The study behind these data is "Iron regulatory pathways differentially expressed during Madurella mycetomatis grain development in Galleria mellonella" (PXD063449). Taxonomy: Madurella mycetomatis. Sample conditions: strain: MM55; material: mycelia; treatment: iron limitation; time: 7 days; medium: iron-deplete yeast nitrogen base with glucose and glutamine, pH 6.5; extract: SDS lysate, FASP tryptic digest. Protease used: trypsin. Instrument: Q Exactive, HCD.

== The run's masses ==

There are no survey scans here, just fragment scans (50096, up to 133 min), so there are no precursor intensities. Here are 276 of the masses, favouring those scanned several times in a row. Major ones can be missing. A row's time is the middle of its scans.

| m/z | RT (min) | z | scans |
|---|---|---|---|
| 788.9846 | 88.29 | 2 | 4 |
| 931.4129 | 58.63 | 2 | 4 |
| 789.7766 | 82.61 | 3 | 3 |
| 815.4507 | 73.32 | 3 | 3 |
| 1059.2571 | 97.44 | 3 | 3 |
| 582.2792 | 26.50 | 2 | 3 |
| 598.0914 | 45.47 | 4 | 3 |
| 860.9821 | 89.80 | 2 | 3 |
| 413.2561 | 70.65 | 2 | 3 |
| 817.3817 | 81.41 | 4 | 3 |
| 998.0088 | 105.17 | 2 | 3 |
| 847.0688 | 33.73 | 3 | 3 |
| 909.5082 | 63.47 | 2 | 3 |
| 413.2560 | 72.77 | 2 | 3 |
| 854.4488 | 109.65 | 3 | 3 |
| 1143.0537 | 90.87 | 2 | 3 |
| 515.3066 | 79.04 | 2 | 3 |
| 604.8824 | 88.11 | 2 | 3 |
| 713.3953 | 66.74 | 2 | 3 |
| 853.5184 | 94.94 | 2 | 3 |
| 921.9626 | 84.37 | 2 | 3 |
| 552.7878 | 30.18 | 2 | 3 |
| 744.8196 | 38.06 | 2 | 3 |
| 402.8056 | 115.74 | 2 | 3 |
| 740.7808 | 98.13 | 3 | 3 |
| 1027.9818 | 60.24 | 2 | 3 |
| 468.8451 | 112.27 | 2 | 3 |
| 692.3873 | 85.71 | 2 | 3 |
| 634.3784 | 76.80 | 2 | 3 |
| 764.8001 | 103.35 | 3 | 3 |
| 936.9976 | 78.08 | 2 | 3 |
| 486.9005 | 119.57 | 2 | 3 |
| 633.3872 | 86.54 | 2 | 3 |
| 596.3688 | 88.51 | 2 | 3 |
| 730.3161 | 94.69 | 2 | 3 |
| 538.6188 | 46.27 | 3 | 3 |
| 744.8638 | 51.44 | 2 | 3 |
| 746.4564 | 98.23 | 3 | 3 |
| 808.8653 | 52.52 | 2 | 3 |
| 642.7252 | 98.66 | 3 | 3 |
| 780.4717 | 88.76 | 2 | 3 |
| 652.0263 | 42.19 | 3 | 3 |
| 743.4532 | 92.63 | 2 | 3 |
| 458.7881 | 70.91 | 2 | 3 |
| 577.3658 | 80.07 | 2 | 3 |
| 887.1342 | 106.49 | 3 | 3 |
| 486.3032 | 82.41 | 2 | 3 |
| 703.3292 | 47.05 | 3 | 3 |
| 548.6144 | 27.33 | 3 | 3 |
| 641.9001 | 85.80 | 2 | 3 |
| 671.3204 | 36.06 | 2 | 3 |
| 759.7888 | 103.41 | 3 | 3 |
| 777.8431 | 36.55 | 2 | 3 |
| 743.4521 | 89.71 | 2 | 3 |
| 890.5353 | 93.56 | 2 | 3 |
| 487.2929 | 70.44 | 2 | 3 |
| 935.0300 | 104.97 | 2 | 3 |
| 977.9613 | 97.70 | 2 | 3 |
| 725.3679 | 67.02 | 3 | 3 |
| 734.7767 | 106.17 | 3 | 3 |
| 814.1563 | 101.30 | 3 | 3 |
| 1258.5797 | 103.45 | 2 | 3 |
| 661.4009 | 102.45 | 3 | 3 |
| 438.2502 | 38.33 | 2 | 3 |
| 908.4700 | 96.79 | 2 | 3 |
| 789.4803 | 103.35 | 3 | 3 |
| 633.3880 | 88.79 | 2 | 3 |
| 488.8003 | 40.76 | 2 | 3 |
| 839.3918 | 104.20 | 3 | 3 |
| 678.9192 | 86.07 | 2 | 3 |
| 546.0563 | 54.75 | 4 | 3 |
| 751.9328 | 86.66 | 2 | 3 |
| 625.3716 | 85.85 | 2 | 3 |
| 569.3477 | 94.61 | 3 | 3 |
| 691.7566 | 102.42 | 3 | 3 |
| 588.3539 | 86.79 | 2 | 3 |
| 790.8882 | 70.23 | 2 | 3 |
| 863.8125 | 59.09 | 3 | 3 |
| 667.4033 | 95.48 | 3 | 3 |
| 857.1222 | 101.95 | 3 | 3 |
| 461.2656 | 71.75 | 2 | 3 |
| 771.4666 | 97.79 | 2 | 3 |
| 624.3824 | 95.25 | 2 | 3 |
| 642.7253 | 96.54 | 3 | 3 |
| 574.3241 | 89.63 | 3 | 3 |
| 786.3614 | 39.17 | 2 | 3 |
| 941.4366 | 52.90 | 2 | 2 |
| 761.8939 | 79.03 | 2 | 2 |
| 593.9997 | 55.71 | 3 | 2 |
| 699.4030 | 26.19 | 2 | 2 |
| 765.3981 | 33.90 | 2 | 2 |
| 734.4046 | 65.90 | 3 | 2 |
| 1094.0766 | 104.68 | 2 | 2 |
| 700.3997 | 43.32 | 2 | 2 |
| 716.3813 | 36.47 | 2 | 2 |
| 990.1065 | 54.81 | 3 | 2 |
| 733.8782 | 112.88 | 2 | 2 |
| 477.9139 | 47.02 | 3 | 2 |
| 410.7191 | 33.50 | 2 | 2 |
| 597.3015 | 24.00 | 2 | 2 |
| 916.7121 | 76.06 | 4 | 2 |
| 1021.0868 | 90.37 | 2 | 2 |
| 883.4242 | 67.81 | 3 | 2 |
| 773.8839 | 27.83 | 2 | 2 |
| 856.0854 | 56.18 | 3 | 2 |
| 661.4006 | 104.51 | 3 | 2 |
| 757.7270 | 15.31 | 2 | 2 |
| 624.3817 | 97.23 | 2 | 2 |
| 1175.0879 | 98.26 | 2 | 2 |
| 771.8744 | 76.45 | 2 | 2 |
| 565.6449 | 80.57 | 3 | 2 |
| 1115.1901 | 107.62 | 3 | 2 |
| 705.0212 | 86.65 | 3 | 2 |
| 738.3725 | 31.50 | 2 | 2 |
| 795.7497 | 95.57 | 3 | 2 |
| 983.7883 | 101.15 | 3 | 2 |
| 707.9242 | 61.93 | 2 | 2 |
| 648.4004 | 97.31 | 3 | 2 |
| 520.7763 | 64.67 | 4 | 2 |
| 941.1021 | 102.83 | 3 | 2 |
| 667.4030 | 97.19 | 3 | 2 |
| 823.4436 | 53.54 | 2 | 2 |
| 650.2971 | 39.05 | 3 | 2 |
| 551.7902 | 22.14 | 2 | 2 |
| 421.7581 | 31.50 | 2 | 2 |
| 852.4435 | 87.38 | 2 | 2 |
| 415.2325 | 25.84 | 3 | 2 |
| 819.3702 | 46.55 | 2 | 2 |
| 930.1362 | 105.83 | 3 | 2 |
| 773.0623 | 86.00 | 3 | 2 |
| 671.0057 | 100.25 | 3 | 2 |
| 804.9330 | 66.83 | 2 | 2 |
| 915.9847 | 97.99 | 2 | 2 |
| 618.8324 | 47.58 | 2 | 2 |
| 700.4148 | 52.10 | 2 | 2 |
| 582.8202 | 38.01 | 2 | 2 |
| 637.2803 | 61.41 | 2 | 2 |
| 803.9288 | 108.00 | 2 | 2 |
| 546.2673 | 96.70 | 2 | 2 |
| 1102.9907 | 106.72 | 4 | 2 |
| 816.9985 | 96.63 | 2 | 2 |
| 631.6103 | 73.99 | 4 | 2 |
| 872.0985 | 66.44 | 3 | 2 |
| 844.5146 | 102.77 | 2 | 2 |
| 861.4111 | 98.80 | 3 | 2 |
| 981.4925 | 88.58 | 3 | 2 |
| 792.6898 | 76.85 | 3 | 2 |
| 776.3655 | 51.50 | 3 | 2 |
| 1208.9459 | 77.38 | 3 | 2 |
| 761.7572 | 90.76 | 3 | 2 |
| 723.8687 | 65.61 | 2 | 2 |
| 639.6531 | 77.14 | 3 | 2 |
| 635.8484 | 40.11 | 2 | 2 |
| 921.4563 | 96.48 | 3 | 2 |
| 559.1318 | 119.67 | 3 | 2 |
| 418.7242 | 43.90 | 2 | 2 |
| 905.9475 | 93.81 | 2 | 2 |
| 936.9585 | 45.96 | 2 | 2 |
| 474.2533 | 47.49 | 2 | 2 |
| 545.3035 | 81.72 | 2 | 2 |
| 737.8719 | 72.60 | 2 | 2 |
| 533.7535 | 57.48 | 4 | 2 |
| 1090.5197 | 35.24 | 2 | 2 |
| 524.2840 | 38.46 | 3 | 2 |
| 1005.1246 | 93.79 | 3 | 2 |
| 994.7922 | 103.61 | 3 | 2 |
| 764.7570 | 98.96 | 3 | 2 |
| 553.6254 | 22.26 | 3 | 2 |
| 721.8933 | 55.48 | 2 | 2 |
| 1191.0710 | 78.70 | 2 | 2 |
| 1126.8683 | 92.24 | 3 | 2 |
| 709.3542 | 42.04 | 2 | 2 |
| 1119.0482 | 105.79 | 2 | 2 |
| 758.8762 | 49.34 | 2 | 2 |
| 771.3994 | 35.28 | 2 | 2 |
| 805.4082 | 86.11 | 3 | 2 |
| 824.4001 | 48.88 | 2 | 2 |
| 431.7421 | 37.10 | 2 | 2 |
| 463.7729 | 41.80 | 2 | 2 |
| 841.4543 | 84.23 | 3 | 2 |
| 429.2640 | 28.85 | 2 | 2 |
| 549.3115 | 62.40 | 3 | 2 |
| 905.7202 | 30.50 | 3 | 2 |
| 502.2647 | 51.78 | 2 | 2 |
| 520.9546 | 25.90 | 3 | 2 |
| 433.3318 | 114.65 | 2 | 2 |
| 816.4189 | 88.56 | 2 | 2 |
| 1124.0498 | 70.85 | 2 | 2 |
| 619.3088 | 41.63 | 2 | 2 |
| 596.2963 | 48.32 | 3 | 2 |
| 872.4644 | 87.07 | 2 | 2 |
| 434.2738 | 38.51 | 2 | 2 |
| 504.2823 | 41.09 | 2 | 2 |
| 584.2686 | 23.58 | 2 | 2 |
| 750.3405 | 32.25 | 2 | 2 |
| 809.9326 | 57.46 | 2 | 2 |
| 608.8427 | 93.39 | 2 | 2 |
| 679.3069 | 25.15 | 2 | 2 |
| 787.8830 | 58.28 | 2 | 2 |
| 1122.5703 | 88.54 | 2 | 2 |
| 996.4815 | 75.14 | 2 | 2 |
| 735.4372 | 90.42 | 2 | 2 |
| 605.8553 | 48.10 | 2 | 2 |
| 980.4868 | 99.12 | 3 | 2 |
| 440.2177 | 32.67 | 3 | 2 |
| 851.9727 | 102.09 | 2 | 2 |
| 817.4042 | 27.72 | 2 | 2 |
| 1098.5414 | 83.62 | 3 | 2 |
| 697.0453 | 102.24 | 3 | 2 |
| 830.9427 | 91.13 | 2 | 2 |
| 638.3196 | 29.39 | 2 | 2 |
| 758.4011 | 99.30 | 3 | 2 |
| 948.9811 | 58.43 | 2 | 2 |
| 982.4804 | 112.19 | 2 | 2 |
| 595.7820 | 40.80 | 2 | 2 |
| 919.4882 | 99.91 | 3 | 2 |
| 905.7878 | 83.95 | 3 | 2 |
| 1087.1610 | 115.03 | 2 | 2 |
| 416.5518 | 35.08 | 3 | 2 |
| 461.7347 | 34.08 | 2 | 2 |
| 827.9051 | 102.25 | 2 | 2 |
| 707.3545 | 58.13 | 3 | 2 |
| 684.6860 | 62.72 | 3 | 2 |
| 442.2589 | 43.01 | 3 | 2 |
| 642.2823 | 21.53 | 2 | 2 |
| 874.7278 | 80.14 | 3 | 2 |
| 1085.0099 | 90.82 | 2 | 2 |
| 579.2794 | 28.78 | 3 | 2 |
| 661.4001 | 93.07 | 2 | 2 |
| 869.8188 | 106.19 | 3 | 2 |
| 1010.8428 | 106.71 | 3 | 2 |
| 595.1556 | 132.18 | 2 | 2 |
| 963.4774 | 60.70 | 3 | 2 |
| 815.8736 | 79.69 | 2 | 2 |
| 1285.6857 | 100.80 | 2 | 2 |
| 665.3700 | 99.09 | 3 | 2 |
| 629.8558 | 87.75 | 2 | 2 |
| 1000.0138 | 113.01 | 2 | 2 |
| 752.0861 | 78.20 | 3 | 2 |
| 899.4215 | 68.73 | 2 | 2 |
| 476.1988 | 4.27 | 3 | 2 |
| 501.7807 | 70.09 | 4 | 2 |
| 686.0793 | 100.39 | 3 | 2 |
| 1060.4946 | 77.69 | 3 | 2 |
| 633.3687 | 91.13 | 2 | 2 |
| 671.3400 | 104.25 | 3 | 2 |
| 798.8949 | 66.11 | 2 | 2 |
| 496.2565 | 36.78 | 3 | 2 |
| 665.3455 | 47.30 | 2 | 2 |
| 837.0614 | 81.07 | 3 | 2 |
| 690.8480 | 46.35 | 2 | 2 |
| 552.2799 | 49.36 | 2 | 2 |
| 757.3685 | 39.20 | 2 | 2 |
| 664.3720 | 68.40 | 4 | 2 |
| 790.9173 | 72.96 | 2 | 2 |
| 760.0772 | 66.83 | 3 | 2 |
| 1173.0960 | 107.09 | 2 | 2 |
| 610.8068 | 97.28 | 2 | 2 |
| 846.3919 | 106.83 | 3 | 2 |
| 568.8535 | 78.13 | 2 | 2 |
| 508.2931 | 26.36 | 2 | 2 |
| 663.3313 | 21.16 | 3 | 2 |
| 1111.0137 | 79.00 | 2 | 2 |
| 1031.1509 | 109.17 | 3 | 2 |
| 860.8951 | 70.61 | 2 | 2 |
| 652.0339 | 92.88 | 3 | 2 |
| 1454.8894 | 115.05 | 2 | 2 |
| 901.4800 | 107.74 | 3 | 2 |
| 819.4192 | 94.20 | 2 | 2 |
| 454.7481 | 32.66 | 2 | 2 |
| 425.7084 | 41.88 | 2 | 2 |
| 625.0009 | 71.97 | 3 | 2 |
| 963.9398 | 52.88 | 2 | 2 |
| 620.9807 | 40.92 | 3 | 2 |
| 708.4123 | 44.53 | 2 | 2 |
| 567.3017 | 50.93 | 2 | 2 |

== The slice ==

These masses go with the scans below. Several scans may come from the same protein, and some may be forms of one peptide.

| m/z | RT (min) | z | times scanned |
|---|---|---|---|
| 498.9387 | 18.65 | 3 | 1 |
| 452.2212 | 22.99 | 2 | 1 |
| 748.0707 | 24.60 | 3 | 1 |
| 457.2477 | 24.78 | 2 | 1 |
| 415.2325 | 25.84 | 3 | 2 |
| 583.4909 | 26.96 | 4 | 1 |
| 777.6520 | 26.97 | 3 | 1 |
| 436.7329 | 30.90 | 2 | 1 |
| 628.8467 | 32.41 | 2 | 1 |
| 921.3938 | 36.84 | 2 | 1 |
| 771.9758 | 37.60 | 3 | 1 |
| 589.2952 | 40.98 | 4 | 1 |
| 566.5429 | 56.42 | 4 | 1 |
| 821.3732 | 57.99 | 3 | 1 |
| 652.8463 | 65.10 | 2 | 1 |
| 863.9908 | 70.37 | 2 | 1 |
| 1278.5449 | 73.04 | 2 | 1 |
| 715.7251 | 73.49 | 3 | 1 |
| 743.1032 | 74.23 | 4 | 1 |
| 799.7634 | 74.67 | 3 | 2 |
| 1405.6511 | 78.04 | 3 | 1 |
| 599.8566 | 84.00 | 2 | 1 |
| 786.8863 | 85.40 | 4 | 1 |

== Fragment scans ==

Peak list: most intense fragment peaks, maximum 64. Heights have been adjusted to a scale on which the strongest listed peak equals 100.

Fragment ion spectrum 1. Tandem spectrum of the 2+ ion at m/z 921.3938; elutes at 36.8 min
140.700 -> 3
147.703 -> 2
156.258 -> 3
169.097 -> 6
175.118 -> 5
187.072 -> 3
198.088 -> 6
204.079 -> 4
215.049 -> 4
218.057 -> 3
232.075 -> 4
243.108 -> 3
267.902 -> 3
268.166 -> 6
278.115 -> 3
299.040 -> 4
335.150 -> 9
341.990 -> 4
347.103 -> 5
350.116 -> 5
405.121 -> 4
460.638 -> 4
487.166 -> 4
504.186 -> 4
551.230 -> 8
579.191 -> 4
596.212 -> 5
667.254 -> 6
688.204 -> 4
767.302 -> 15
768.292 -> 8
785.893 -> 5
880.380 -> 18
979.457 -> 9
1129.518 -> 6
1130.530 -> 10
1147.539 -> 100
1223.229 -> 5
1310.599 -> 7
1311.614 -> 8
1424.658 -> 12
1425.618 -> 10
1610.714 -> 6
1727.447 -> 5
Matched peaks: y1 +R 175.118 | y2 +C[Carbamidomethyl] 335.150 | y4 +SE 551.230 | y6 +SE 767.302 | y7 +L 880.380 | y8 +V 979.457 | y10 +PA 1147.539 | y11 +Y 1310.599 | y13 +GG 1424.658 | y15 +GE 1610.714 | b2 +AC[Carbamidomethyl] 232.075 | y10-H2O 1129.518 | y10-NH3 1130.530 | a2 204.079 | PA internal 169.097 | GE internal 187.072 | PAV internal 268.166 | GGY internal 278.115 | C[Carbamidomethyl]GE internal 347.103
Proposed peptides:
- AC[Carbamidomethyl]GEGGYPAVLSESEC[Carbamidomethyl]R [0.99]

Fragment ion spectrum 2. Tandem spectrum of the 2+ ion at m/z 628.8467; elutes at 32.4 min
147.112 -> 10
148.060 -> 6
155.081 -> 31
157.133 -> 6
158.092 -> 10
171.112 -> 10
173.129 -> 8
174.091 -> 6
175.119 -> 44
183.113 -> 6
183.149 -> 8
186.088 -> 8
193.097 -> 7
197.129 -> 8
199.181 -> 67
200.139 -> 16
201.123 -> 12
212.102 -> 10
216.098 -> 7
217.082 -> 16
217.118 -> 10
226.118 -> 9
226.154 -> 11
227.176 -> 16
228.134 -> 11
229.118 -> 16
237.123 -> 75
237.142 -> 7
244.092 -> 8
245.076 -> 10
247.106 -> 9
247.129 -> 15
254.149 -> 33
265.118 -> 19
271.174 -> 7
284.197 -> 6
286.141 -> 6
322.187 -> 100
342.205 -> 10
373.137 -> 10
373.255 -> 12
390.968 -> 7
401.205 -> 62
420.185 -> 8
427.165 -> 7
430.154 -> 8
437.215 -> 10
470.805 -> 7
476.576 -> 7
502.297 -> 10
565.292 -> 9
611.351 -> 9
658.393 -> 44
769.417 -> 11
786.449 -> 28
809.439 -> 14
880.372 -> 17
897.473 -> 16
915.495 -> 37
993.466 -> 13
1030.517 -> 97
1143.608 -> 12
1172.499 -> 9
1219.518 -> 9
Matched peaks: y1 +R 175.119 | y3 +VV 373.255 | y4 +E 502.297 | y6 +GV 658.393 | y7 +Q 786.449 | y8 +E 915.495 | y9 +D 1030.517 | y10 +I 1143.608 | b2 +II 227.176 | b3 +D 342.205 | y1-NH3 158.092 | y7-NH3 769.417 | y8-H2O 897.473 | a2 199.181 | GVE internal 286.141 | DEQ internal 373.137
Proposed peptides:
- IIDEQGVEVVR [0.99]

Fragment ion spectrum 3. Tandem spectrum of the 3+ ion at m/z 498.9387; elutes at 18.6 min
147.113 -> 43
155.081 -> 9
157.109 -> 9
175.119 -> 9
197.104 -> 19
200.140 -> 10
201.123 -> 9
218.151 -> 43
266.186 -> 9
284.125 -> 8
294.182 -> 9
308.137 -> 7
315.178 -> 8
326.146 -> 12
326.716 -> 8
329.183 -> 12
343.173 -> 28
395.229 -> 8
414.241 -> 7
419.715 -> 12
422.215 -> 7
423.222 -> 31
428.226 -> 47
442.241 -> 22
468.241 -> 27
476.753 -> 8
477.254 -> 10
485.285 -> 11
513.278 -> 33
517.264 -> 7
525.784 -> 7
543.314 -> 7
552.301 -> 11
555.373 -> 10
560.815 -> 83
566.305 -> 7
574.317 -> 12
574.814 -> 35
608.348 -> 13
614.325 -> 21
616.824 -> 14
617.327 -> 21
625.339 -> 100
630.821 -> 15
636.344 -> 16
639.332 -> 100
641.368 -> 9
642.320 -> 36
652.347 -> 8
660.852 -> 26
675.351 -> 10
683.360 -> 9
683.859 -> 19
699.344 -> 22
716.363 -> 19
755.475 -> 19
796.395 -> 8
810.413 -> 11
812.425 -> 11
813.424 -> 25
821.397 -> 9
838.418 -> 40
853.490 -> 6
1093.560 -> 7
Matched peaks: y1 +K 147.113 | y2 +A 218.151 | y5 +PVE 543.314 | y8 +GRP 853.490 | b3 +RGE 343.173 | b4 +V 442.241 | b5 +A 513.278 | b6 +E 642.320 | b7 +G 699.344 | b8++ +R 428.226 | b9++ +P 476.753 | b11++ +PV 574.814 | b12++ +E 639.332 | y2-H2O 200.140 | y2-NH3 201.123 | y3-H2O 329.183 | y13-H2O++ 660.852 | b2-NH3 197.104 | b3-NH3 326.146 | b8-NH3 838.418 | b8-NH3++ 419.715 | b9-NH3++ 468.241 | b11-NH3++ 566.305 | b12-NH3++ 630.821 | a3 315.178 | a5 485.285 | a6 614.325 | PPV internal 294.182 | PPVE internal 423.222
Proposed peptides:
- RGEVAEGRPPVEAK [0.99]

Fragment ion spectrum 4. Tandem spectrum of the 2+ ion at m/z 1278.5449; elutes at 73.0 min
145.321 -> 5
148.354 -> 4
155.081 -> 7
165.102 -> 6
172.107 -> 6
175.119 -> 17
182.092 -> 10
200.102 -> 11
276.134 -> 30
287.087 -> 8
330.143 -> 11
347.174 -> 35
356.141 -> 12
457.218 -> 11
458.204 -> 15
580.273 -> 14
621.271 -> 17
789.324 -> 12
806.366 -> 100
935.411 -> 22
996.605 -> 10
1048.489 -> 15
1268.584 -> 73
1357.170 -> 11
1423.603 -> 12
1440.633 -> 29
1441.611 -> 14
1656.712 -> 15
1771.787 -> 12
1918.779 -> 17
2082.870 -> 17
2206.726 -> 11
Matched peaks: y1 +R 175.119 | y4 +EFE 580.273 | y6 +PE 806.366 | y7 +E 935.411 | y8 +I 1048.489 | y10 +GY 1268.584 | y12 +GD 1440.633 | y14 +TD 1656.712 | y16 +FD 1918.779 | b2 +QA 200.102 | b3 +F 347.174 | y12-NH3 1423.603 | b2-H2O 182.092 | b3-NH3 330.143 | b4-H2O 457.218 | b4-NH3 458.204 | b5-NH3 621.271 | a2 172.107 | FQ internal 276.134
Proposed peptides:
- QAFQYFDTDGDGYIEPEEFER [0.99]

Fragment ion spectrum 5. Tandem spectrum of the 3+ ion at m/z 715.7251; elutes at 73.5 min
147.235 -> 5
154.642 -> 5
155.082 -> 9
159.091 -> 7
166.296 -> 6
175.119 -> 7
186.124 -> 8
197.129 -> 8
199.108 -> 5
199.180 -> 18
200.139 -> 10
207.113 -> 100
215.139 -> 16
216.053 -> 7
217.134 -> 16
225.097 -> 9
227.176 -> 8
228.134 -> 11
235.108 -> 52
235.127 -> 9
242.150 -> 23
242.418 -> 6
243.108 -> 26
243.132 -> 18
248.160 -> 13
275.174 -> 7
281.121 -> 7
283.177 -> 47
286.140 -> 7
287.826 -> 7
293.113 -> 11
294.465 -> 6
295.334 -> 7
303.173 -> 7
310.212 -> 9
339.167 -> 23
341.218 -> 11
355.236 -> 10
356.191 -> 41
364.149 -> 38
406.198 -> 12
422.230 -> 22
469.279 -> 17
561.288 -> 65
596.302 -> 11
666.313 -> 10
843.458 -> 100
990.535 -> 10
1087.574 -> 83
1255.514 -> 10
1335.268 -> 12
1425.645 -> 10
Matched peaks: y2 +TK 248.160 | y5 +PSE 561.288 | y8 +PGK 843.458 | y8++ 422.230 | y9 +F 990.535 | y10 +P 1087.574 | b2 +AY 235.108 | b3 +E 364.149 | a2 207.113 | PG internal 155.082 | GK internal 186.124 | LL-CO internal 199.180 | NL-CO internal 200.139 | EL-CO internal 215.139 | LL internal 227.176 | NL internal 228.134 | LQ internal 242.150 | QN internal 243.108 | EL internal 243.132 | PGK internal 283.177 | YE internal 293.113 | NLL internal 341.218 | LLQ internal 355.236 | LQN internal 356.191 | YEL internal 406.198 | LLQN internal 469.279 | PGKPSE internal 596.302
Proposed peptides:
- AYELLQNLLPFPGKPSETK [0.90]

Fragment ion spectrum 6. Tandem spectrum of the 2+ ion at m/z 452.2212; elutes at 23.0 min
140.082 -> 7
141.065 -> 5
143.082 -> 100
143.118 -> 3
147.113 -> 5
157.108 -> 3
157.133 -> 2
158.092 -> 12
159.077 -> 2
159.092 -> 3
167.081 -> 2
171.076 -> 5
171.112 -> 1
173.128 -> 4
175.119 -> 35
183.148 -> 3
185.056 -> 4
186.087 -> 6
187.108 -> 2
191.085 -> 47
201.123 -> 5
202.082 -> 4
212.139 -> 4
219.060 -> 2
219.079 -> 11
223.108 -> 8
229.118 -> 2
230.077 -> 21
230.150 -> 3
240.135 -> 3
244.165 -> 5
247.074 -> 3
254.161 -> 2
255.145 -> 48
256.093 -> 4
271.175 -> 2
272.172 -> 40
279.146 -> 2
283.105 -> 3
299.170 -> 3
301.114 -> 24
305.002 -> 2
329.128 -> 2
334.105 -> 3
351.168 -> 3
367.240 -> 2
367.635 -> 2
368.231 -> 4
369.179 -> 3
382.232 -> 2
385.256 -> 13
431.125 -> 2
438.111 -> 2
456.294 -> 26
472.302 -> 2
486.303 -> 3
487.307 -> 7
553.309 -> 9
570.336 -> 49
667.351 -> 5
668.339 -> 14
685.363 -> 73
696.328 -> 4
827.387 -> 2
Matched peaks: y1 +R 175.119 | y2 +P 272.172 | y3 +L 385.256 | y4 +A 456.294 | y5 +N 570.336 | y6 +D 685.363 | b2 +SM 219.079 | b3 +D 334.105 | y1-H2O 157.108 | y1-NH3 158.092 | y2-H2O 254.161 | y2-NH3 255.145 | y3-NH3 368.231 | y5-NH3 553.309 | y6-H2O 667.351 | y6-NH3 668.339 | b4-NH3 431.125 | a2 191.085 | NA internal 186.087 | DN-CO internal 202.082 | DN internal 230.077 | MD internal 247.074 | NAL internal 299.170 | DNA internal 301.114
Proposed peptides:
- SMDNALPR [0.99]

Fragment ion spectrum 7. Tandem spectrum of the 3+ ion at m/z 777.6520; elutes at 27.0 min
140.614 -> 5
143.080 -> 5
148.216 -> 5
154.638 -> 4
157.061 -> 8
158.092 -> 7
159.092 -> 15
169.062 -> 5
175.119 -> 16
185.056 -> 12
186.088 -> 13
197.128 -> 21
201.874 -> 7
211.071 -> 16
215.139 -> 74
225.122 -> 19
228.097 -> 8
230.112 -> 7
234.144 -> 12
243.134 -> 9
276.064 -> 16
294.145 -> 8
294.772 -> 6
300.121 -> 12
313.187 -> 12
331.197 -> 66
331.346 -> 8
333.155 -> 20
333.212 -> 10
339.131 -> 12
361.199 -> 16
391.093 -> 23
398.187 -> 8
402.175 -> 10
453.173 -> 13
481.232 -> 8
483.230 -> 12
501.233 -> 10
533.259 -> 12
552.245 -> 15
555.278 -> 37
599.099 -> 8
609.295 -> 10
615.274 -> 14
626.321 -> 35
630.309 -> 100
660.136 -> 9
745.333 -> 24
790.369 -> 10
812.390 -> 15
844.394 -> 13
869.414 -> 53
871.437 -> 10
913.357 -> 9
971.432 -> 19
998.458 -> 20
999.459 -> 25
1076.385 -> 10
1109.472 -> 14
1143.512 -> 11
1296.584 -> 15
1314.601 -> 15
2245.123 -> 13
Matched peaks: y1 +R 175.119 | y2 +W 361.199 | y4 +GH 555.278 | y5 +A 626.321 | y6 +W 812.390 | y7 +G 869.414 | y8 +E 998.458 | b2 +C[Carbamidomethyl]D 276.064 | b3 +D 391.093 | y1-NH3 158.092 | y3-NH3 481.232 | y5-NH3 609.295 | y6-NH3++ 398.187 | PDRN internal 483.230 | immonium W 159.092 | y8 isotope 999.459
Proposed peptides:
- C[Carbamidomethyl]DDPDRNC[Carbamidomethyl]ATQEGWAGHWR [0.99]

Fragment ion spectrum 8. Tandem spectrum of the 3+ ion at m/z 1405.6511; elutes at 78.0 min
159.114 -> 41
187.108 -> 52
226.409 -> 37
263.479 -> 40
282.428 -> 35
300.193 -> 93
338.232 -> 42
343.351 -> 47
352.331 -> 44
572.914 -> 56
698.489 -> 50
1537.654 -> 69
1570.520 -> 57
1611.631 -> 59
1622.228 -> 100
Matched peaks: y28++ 1622.228 | b2 +SV 187.108 | b3 +L 300.193 | a2 159.114
Proposed peptides:
- SVLIGNGLTDGLTQYEYYRPMAC[Carbamidomethyl]GEGGYPAVLSESEC[Carbamidomethyl]R picked at isotope +2 [0.55]

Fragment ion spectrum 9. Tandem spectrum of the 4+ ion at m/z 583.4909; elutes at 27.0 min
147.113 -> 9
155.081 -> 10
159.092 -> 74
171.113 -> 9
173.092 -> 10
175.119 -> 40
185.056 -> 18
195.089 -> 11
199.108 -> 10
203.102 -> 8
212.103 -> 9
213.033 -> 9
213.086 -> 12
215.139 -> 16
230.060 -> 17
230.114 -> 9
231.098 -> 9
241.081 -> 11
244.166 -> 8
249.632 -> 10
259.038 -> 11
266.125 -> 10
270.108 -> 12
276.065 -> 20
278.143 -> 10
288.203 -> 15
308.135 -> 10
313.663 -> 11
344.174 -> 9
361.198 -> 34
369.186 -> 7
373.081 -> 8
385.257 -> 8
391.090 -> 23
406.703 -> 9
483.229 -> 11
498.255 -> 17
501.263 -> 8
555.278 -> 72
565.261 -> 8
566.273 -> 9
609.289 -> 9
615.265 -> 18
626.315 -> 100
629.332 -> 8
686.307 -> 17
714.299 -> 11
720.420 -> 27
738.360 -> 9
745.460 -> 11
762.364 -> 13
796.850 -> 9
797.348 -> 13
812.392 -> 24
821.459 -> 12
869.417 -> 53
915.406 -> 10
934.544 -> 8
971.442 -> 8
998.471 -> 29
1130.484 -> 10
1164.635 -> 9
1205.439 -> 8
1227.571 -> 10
The same neutral mass as scan 7, in a different charge state and at about the same time. The peaks in common include that scan's b3, y1, y2, y4, y5, y6, y7 and y8.
Matched peaks: y1 +R 175.119 | y2 +W 361.198 | y3 +H 498.255 | y3++ 249.632 | y4 +G 555.278 | y4++ 278.143 | y5 +A 626.315 | y5++ 313.663 | y6 +W 812.392 | y6++ 406.703 | y7 +G 869.417 | y8 +E 998.471 | y10 +TQ 1227.571 | y15+++ 615.265 | b2 +C[Carbamidomethyl]D 276.065 | b3 +D 391.090 | b10 1205.439 | y2-NH3 344.174 | y5-NH3 609.289 | b3-H2O 373.081 | AT-H2O internal 155.081 | AT internal 173.092 | GH internal 195.089 | TQ-H2O internal 212.103 | DP internal 213.086 | TQ internal 230.114 | AGH internal 266.125 | PDR internal 369.186 | PDRN internal 483.229 | PDRNC[Carbamidomethyl]A internal 714.299 | immonium W 159.092
Proposed peptides:
- C[Carbamidomethyl]DDPDRNC[Carbamidomethyl]ATQEGWAGHWR [0.99]

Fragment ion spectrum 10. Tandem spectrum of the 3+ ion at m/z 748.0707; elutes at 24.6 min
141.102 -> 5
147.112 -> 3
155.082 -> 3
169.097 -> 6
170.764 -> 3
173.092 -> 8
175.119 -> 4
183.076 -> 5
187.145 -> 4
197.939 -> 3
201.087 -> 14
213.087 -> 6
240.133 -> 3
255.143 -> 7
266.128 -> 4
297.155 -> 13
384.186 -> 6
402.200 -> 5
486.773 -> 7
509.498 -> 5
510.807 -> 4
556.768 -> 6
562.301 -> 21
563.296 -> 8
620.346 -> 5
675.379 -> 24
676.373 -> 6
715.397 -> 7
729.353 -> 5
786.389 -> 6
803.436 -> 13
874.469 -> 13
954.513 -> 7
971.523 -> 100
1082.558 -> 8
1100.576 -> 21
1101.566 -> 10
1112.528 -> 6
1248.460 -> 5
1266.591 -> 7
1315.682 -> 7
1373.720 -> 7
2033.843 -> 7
Matched peaks: y1 +R 175.119 | y5 562.301 | y6 +L 675.379 | y7 +Q 803.436 | y8 +A 874.469 | y9 +P 971.523 | y10 +E 1100.576 | y12 +SK 1315.682 | b2 +EA 201.087 | y9-NH3 954.513 | y10-H2O 1082.558 | b2-H2O 183.076 | a2 173.092 | PA-CO internal 141.102 | PA internal 169.097 | PAQ internal 297.155 | GSKE internal 402.200
Proposed peptides:
- EAVKETLVGSKEPAQLSAQTR [0.90]

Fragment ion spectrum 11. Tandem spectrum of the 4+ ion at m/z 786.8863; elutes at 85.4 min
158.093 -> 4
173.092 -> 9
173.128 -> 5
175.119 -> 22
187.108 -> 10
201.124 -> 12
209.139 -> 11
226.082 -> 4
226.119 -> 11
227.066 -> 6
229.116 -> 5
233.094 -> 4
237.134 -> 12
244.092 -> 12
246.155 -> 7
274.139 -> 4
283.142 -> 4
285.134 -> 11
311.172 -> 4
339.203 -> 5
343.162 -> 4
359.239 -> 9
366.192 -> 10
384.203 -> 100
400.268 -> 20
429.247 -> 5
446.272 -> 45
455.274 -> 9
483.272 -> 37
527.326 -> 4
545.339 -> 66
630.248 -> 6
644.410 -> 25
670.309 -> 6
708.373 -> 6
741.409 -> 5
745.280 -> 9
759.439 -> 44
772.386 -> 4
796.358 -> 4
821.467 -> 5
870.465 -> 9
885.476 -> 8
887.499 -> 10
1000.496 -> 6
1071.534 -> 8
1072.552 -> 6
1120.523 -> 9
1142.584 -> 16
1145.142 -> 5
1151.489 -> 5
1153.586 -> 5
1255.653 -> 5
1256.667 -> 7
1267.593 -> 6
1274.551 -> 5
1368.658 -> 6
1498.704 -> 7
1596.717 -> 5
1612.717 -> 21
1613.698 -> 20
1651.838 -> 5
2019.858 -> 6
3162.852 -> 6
Matched peaks: y1 +R 175.119 | y2 +A 246.155 | y3 +L 359.239 | y4 +S 446.272 | y5 +V 545.339 | y6 +V 644.410 | y7 +D 759.439 | y8 +Q 887.499 | b3 +VFH 384.203 | b4 +V 483.272 | b6 +PQ 708.373 | b7 +I 821.467 | y1-NH3 158.093 | y4-NH3 429.247 | y5-H2O 527.326 | y8-NH3 870.465 | b3-H2O 366.192 | b19-H2O++ 1120.523 | a4 455.274 | IS-CO internal 173.128 | VS internal 187.108 | IS internal 201.124 | HV-CO internal 209.139 | PQ internal 226.119 | HV internal 237.134 | QD internal 244.092 | FH internal 285.134 | PQI internal 339.203 | QDV internal 343.162 | PQISED internal 670.309
Proposed peptides:
- VFHVPQISEDVVDHFTEDYQDVVSLAR [0.90]
Likely interfering peptide: TATMQDLVNQIAADIEQDPKR, 3+, precursor 786.40. Ions: b2 173.092 | b3 274.139 | y3 400.268 | y7 885.476 | y10 1142.584

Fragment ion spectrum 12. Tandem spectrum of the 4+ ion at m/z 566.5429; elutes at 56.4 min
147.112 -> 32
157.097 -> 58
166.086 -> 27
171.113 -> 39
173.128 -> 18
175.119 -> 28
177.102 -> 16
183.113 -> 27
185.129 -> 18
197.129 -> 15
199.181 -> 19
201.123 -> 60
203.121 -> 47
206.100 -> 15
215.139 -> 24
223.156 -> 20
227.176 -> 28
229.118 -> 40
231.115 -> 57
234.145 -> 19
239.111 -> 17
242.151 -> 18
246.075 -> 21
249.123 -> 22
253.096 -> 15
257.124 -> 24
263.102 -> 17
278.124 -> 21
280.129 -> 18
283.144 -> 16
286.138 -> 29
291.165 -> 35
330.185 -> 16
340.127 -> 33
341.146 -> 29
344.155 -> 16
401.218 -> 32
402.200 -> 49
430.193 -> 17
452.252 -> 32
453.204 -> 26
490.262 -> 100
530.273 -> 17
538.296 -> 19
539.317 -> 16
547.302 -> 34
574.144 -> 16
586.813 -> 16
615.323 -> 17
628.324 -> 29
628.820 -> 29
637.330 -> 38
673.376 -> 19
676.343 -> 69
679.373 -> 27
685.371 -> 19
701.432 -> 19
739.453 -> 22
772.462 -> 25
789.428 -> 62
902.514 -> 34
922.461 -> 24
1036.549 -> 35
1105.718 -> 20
Matched peaks: y1 +K 147.112 | y2 +S 234.145 | y3 +G 291.165 | y5 +AQ 490.262 | b2 +LS 201.123 | b4 +DH 453.204 | b6 +LL 679.373 | b8 +EN 922.461 | b11++ +LHT 637.330 | y4-H2O 401.218 | y4-NH3 402.200 | b2-H2O 183.113 | b11-H2O++ 628.324 | b11-NH3++ 628.820 | a2 173.128 | AQG internal 257.124 | SDH internal 340.127 | AQGS internal 344.155
Proposed peptides:
- LSDHLLENLHTLC[Carbamidomethyl]NIAQGSK [0.99]

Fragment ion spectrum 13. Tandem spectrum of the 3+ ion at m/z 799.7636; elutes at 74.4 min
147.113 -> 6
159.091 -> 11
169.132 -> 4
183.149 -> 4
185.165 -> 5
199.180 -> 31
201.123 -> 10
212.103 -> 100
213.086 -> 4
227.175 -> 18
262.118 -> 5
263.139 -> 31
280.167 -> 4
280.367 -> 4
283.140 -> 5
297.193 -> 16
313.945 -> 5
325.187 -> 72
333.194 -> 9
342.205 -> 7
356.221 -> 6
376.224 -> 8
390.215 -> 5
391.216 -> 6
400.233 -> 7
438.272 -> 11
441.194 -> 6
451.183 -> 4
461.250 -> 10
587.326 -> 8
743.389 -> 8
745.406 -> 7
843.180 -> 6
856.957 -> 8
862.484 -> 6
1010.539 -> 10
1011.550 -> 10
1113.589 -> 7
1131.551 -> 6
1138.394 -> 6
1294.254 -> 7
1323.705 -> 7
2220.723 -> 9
Matched peaks: y1 +K 147.113 | y2 +W 333.194 | y3 +G 390.215 | y4 +A 461.250 | y7 +PGQ 743.389 | y10 +PLG 1010.539 | y16++ 856.957 | b2 +IL 227.175 | a2 199.180 | GPG internal 212.103 | PGQ internal 283.140 | LGPG internal 325.187 | LLD internal 342.205 | immonium W 159.091 | y10 isotope 1011.550
Proposed peptides:
- ILLDLDENFGRVPLGPGQAGWK picked at isotope +2 [0.90]

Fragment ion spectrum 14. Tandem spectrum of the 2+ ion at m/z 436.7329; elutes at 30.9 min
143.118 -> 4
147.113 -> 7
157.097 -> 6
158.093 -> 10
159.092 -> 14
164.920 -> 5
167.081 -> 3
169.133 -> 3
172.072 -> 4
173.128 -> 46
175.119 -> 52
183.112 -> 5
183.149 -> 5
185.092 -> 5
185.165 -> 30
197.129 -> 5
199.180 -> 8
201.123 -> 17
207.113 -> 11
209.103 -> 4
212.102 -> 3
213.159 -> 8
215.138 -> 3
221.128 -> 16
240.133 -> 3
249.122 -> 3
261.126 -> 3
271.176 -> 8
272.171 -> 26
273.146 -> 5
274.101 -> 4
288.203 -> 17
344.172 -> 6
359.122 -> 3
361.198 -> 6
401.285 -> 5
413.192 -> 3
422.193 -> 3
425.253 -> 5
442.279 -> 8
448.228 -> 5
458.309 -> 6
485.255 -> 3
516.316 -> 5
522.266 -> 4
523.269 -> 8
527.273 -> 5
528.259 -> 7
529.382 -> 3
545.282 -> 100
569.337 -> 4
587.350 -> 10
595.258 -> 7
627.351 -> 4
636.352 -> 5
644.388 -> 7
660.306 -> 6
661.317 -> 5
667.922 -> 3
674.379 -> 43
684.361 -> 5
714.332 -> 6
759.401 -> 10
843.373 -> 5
Matched peaks: y1 +R 175.119 | y2 +W 361.198 | y3 +S 448.228 | y4 +P 545.282 | y4++ 273.146 | y5 +D 660.306 | b2 +VL 213.159 | y1-NH3 158.093 | y2-NH3 344.172 | y4-H2O 527.273 | y4-NH3 528.259 | a2 185.165 | immonium W 159.092
Proposed peptides:
- VLDPSWR [0.80]

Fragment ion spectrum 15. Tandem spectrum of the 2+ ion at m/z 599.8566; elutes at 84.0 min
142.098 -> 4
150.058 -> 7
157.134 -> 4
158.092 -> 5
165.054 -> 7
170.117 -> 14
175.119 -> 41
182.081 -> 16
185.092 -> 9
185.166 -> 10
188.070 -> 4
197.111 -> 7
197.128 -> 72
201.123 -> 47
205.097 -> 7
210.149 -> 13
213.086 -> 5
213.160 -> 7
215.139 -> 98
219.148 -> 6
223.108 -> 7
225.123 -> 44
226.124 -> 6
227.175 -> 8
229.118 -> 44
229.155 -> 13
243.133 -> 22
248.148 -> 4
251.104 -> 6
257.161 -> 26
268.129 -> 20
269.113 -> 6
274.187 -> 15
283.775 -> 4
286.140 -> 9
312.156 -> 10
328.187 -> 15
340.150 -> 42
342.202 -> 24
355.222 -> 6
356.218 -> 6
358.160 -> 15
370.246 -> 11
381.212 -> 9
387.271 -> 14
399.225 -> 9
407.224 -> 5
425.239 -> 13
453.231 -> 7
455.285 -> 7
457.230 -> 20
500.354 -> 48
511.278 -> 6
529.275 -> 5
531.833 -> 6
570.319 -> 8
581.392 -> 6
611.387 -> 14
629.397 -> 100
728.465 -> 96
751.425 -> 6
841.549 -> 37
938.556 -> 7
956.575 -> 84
Matched peaks: y1 +R 175.119 | y2 +V 274.187 | y3 +I 387.271 | y4 +L 500.354 | y5 +E 629.397 | y6 +V 728.465 | y7 +L 841.549 | y8 +D 956.575 | b2 +EI 243.133 | b3 +D 358.160 | y1-NH3 158.092 | y2-NH3 257.161 | y3-NH3 370.246 | y5-H2O 611.387 | b2-H2O 225.123 | b3-H2O 340.150 | b4-H2O 453.231 | a2 215.139 | LV-CO internal 185.166 | ID-CO internal 201.123 | LV internal 213.160 | LI internal 227.175 | ID internal 229.118 | DLV internal 328.187 | IDL internal 342.202 | ELI internal 356.218 | LVEL internal 455.285 | DLVE internal 457.230
Proposed peptides:
- EIDLVELIVR [0.99]

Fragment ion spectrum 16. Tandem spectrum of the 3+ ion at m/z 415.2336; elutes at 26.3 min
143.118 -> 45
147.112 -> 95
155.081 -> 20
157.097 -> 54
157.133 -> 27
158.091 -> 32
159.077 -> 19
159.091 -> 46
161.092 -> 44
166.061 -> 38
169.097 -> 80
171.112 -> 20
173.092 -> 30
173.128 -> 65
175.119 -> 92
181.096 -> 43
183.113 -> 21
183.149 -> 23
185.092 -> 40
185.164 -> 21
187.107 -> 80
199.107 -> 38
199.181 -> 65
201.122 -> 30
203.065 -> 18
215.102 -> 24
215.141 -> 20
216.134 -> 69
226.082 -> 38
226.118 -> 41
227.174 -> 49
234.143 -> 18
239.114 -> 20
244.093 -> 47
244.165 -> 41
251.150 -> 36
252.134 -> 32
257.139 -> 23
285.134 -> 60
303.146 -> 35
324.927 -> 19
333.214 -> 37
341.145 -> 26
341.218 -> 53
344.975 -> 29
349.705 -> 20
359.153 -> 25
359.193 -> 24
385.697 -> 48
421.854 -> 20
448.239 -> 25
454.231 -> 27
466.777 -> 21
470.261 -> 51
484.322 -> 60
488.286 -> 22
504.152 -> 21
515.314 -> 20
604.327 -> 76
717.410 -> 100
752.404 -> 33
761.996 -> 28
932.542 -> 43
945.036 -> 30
Matched peaks: y1 +K 147.112 | y3 +SV 333.214 | y4 +D 448.239 | y6 +GV 604.327 | y7 +L 717.410 | y9 +SK 932.542 | y9++ 466.777 | b2 +VD 215.102 | a2 187.107 | GVDS internal 359.153
Proposed peptides:
- VDPSKLGVDSVK [0.99]

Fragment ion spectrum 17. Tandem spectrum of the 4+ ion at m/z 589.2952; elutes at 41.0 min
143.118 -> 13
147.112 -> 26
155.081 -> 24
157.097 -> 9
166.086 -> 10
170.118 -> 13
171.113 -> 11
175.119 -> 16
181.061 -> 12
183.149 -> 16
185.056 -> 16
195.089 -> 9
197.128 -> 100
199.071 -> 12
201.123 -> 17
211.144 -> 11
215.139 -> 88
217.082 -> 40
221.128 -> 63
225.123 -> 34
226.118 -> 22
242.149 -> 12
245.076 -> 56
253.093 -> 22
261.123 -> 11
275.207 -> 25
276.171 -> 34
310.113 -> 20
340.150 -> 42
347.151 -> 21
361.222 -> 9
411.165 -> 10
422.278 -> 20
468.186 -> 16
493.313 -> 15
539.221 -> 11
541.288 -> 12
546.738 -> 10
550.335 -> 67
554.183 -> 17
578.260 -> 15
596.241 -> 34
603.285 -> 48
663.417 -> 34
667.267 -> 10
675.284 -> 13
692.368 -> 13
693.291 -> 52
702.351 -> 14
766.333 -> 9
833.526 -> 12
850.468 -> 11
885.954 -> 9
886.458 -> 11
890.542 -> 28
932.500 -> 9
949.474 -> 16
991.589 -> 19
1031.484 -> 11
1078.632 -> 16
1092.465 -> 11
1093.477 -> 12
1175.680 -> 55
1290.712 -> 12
Matched peaks: no ion series assigned
Proposed peptides: no peptide assigned

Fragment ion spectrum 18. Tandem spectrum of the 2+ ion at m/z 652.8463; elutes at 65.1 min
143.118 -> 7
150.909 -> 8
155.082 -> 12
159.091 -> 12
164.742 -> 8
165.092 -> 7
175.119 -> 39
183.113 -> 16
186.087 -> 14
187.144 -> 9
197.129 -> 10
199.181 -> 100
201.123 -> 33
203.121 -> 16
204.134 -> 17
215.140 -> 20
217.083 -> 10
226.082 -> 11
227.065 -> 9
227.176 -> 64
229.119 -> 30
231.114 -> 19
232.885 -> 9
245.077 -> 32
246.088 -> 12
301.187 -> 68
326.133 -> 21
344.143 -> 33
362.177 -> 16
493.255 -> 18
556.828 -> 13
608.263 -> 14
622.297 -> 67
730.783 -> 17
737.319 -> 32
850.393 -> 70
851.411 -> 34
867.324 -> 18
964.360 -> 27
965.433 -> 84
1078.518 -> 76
Matched peaks: y1 +R 175.119 | y4 +NFG 493.255 | y5 +E 622.297 | y6 +D 737.319 | y8 +DL 965.433 | y9 +L 1078.518 | b2 +IL 227.176 | y3-NH3 362.177 | a2 199.181 | LD-CO internal 201.123 | DE-CO internal 217.083 | DE-H2O internal 227.065 | LD internal 229.119 | DE internal 245.077 | DLD internal 344.143
Proposed peptides:
- ILLDLDENFGR [0.99]

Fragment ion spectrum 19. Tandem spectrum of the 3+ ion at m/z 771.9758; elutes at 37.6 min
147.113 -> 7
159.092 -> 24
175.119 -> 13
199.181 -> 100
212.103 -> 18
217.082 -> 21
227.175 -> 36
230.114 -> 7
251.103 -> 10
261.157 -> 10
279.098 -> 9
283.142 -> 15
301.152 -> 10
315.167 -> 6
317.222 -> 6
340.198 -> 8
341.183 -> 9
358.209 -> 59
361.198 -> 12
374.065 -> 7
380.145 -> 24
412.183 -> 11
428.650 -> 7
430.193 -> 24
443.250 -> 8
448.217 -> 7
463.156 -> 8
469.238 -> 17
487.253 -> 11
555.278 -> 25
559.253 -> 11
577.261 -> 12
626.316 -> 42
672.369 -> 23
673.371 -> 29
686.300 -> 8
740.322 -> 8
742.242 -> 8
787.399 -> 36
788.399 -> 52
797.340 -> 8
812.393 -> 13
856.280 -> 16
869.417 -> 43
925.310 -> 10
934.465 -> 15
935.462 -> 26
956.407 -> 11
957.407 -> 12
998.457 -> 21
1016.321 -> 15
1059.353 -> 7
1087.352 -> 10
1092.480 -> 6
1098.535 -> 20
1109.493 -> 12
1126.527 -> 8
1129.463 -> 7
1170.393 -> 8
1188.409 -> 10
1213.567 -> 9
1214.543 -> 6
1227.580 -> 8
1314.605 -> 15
Compared with scan 7, this peptide measures about 17.03 Da lighter. Recurring here: that scan's y1, y2, y4, y5, y6, y7 and y8. Shifted by that mass: that scan's b3 to 374.065.
Matched peaks: y1 +R 175.119 | y2 +W 361.198 | y4 +GH 555.278 | y5 +A 626.316 | y6 +W 812.393 | y7 +G 869.417 | y8 +E 998.457 | y9 +Q 1126.527 | y10 +T 1227.580 | b3 +C[Pyro-carbamidomethyl]DD 374.065 | b6 +PDR 742.242 | b7 +N 856.280 | b7++ 428.650 | b8 +C[Carbamidomethyl] 1016.321 | b9 +A 1087.352 | b10 +T 1188.409 | y9-NH3 1109.493 | b10-H2O 1170.393 | ATQ-H2O internal 283.142 | ATQ internal 301.152 | ATQE internal 430.193 | immonium W 159.092
Proposed peptides:
- C[Pyro-carbamidomethyl]DDPDRNC[Carbamidomethyl]ATQEGWAGHWR [0.70]

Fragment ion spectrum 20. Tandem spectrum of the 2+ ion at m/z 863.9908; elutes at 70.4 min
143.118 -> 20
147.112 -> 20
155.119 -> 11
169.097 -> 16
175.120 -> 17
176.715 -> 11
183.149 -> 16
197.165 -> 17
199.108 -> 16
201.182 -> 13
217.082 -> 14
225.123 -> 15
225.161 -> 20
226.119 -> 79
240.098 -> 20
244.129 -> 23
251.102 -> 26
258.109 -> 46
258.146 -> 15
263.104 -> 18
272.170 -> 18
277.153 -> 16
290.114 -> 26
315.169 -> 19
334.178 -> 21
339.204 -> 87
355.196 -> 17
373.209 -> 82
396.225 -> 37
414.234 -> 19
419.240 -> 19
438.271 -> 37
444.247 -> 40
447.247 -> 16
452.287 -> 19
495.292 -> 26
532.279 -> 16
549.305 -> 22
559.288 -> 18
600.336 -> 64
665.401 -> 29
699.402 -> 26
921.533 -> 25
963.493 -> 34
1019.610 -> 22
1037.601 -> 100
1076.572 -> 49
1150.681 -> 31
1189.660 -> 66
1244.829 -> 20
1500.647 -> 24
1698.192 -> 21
Matched peaks: y1 +K 147.112 | y3 +PE 373.209 | y4 +A 444.247 | y6 +GV 600.336 | y7 +V 699.402 | y10 +PQL 1037.601 | y11 +L 1150.681 | b3 +GLY 334.178 | y2-H2O 258.146 | y3-H2O 355.196 | b6-H2O 559.288 | a2 143.118 | SGV-H2O internal 226.119 | SGV internal 244.129 | LPQ internal 339.204 | VLPQ internal 438.271 | LPQL internal 452.287 | PQLVG internal 495.292
Proposed peptides:
- GLYSGVLPQLVGVAPEK [0.99]

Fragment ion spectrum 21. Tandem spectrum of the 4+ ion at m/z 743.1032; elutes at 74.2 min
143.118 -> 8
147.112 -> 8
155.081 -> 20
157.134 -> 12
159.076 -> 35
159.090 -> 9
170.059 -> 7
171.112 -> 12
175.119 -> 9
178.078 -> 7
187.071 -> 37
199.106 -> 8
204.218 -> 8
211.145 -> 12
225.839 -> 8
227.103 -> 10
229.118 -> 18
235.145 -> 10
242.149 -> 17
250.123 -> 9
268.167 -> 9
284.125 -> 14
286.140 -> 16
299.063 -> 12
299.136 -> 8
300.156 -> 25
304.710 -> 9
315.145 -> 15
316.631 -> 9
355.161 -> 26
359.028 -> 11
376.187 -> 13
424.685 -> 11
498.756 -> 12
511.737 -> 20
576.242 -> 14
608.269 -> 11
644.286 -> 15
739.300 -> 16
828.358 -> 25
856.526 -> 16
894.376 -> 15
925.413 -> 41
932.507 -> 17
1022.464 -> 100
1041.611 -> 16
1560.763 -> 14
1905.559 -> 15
Matched peaks: y1 +K 147.112 | y6 828.358 | y7 +P 925.413 | y8 +P 1022.464 | y8++ 511.737 | b2 +DA 187.071 | b7 644.286 | a2 159.076 | AVA internal 242.149 | GPE internal 284.125 | DAV internal 286.140 | GEL internal 300.156 | PEQ internal 355.161 | FID internal 376.187 | PPHED internal 576.242 | PPHEDY internal 739.300
Proposed peptides:
- DAGTGELYLGPEQFIDAVAPPHEDYHK [0.60]

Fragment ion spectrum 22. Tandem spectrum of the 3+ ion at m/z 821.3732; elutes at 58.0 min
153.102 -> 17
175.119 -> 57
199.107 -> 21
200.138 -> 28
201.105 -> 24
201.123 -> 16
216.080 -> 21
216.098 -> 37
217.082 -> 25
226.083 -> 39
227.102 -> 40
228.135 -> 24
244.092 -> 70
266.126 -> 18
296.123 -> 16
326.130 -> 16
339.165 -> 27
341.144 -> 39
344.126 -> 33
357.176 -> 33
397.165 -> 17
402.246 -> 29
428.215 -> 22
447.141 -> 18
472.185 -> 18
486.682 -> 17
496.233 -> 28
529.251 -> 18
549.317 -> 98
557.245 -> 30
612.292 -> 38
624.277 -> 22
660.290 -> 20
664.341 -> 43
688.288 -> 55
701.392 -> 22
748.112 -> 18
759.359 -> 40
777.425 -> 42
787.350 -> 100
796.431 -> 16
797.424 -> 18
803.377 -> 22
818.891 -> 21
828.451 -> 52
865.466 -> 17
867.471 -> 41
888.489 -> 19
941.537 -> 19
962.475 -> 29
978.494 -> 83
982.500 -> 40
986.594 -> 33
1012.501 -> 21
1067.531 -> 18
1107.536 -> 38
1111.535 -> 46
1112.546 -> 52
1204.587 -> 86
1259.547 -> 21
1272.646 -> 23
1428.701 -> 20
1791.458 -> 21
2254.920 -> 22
Matched peaks: y1 +R 175.119 | y3 +LN 402.246 | y4 +F 549.317 | y5 +D 664.341 | y6 +L 777.425 | y8 +NS 978.494 | y9 +E 1107.536 | y10 +P 1204.587 | b5 557.245 | b6 +M 688.288 | b7 +V 787.350 | a5 529.251 | a6 660.290 | a7 759.359 | AGH internal 266.126 | GHM internal 326.130 | DQP internal 341.144 | PMD internal 344.126 | AGHM internal 397.165 | PMDQ internal 472.185
Proposed peptides:
- YQAGHMVPMDQPENSLDFLNR [0.90]

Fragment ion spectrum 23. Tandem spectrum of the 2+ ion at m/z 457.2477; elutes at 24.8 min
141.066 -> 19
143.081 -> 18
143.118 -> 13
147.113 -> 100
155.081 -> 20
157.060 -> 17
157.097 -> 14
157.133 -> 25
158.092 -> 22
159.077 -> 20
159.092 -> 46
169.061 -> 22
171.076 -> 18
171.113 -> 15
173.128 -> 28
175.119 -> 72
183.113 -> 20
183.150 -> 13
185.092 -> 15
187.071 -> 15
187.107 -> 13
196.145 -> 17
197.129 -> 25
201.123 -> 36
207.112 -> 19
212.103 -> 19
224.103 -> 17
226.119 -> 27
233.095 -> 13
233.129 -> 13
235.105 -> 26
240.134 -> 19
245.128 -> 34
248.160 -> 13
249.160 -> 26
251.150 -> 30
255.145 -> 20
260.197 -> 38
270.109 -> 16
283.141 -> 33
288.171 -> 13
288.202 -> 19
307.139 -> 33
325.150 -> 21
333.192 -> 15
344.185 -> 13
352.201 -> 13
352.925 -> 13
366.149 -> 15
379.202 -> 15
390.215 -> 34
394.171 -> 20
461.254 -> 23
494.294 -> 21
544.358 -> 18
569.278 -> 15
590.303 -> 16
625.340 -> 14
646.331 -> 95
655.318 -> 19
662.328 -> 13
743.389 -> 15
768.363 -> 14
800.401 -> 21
Matched peaks: y1 +K 147.113 | y2 +W 333.192 | y3 +G 390.215 | y4 +A 461.254 | y6 +GQ 646.331 | y7 +P 743.389 | y8 +G 800.401 | b2 +LG 171.113 | a2 143.118 | GPG internal 212.103 | PGQ internal 283.141 | immonium W 159.092
Proposed peptides:
- LGPGQAGWK [0.99]

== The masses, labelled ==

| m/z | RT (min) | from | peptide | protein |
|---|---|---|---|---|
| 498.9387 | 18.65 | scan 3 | RGEVAEGRPPVEAK | Mitochondrial aspartate-glutamate transporter AGC1 (A0A175VYB1) |
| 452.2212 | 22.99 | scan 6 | SMDNALPR | Carboxypeptidase (A0A175VWS2) |
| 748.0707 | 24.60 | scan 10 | EAVKETLVGSKEPAQLSAQTR | Mitochondrial aspartate-glutamate transporter AGC1 (A0A175VYB1) |
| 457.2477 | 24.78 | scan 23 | LGPGQAGWK | Mitochondrial aspartate-glutamate transporter AGC1 (A0A175VYB1) |
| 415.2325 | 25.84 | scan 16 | VDPSKLGVDSVK | Carboxypeptidase (A0A175VWS2) |
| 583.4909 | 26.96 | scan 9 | C[Carbamidomethyl]DDPDRNC[Carbamidomethyl]ATQEGWAGHWR | Major allergen Asp f 2 (A0A175VVR6) |
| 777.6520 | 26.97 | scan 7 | C[Carbamidomethyl]DDPDRNC[Carbamidomethyl]ATQEGWAGHWR | Major allergen Asp f 2 (A0A175VVR6) |
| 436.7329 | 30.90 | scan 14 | VLDPSWR (uncertain) | Mitochondrial aspartate-glutamate transporter AGC1 (A0A175VYB1), if the peptide is right |
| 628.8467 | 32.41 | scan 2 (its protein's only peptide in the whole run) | IIDEQGVEVVR | High-affinity methionine permease (A0A175VTY2) (rests on one peptide) |
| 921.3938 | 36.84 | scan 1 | AC[Carbamidomethyl]GEGGYPAVLSESEC[Carbamidomethyl]R | Carboxypeptidase (A0A175VWS2) |
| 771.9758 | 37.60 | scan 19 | C[Pyro-carbamidomethyl]DDPDRNC[Carbamidomethyl]ATQEGWAGHWR (uncertain) | Major allergen Asp f 2 (A0A175VVR6), if the peptide is right |
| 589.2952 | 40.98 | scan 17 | not assigned | - |
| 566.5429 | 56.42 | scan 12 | LSDHLLENLHTLC[Carbamidomethyl]NIAQGSK | Mitochondrial aspartate-glutamate transporter AGC1 (A0A175VYB1) |
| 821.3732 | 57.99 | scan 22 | YQAGHMVPMDQPENSLDFLNR | Carboxypeptidase (A0A175VWS2) |
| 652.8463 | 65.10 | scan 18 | ILLDLDENFGR | Mitochondrial aspartate-glutamate transporter AGC1 (A0A175VYB1) |
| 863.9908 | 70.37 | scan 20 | GLYSGVLPQLVGVAPEK | Mitochondrial aspartate-glutamate transporter AGC1 (A0A175VYB1) |
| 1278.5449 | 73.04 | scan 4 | QAFQYFDTDGDGYIEPEEFER | Mitochondrial aspartate-glutamate transporter AGC1 (A0A175VYB1) |
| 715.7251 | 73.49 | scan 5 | AYELLQNLLPFPGKPSETK | Mitochondrial aspartate-glutamate transporter AGC1 (A0A175VYB1) |
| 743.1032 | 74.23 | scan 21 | DAGTGELYLGPEQFIDAVAPPHEDYHK (uncertain) | Mitochondrial aspartate-glutamate transporter AGC1 (A0A175VYB1), if the peptide is right |
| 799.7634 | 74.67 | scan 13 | ILLDLDENFGRVPLGPGQAGWK picked at isotope +2 | Mitochondrial aspartate-glutamate transporter AGC1 (A0A175VYB1) |
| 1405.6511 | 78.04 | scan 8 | SVLIGNGLTDGLTQYEYYRPMAC[Carbamidomethyl]GEGGYPAVLSESEC[Carbamidomethyl]R picked at isotope +2 (uncertain) | Carboxypeptidase (A0A175VWS2), if the peptide is right |
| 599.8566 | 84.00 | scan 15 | EIDLVELIVR | Mitochondrial aspartate-glutamate transporter AGC1 (A0A175VYB1) |
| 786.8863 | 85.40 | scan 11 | VFHVPQISEDVVDHFTEDYQDVVSLAR | Major allergen Asp f 2 (A0A175VVR6) |

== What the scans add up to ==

- Scans 1, 6, 16 and 22: 4 peptides of Carboxypeptidase (MMYC01_207475, A0A175VWS2). These scans cover residues 139-150, 324-348 and 525-545 of its 554 residues. Scan 8 may belong here too.
- Scans 3, 4, 5, 10, 12, 13, 15, 18, 20 and 23: 10 peptides of Mitochondrial aspartate-glutamate transporter AGC1 (MMYC01_206877, A0A175VYB1). These scans cover residues 9-29, 179-199, 209-228, 243-252, 318-331, 403-419, 619-637 and 667-688 of its 701 residues. Scans 14 and 21 may belong here too.
- Scans 7, 9 and 11: 2 peptides of Major allergen Asp f 2 (MMYC01_208695, A0A175VVR6). These scans cover residues 5-23 and 71-97 of its 136 residues. Scan 19 may belong here too.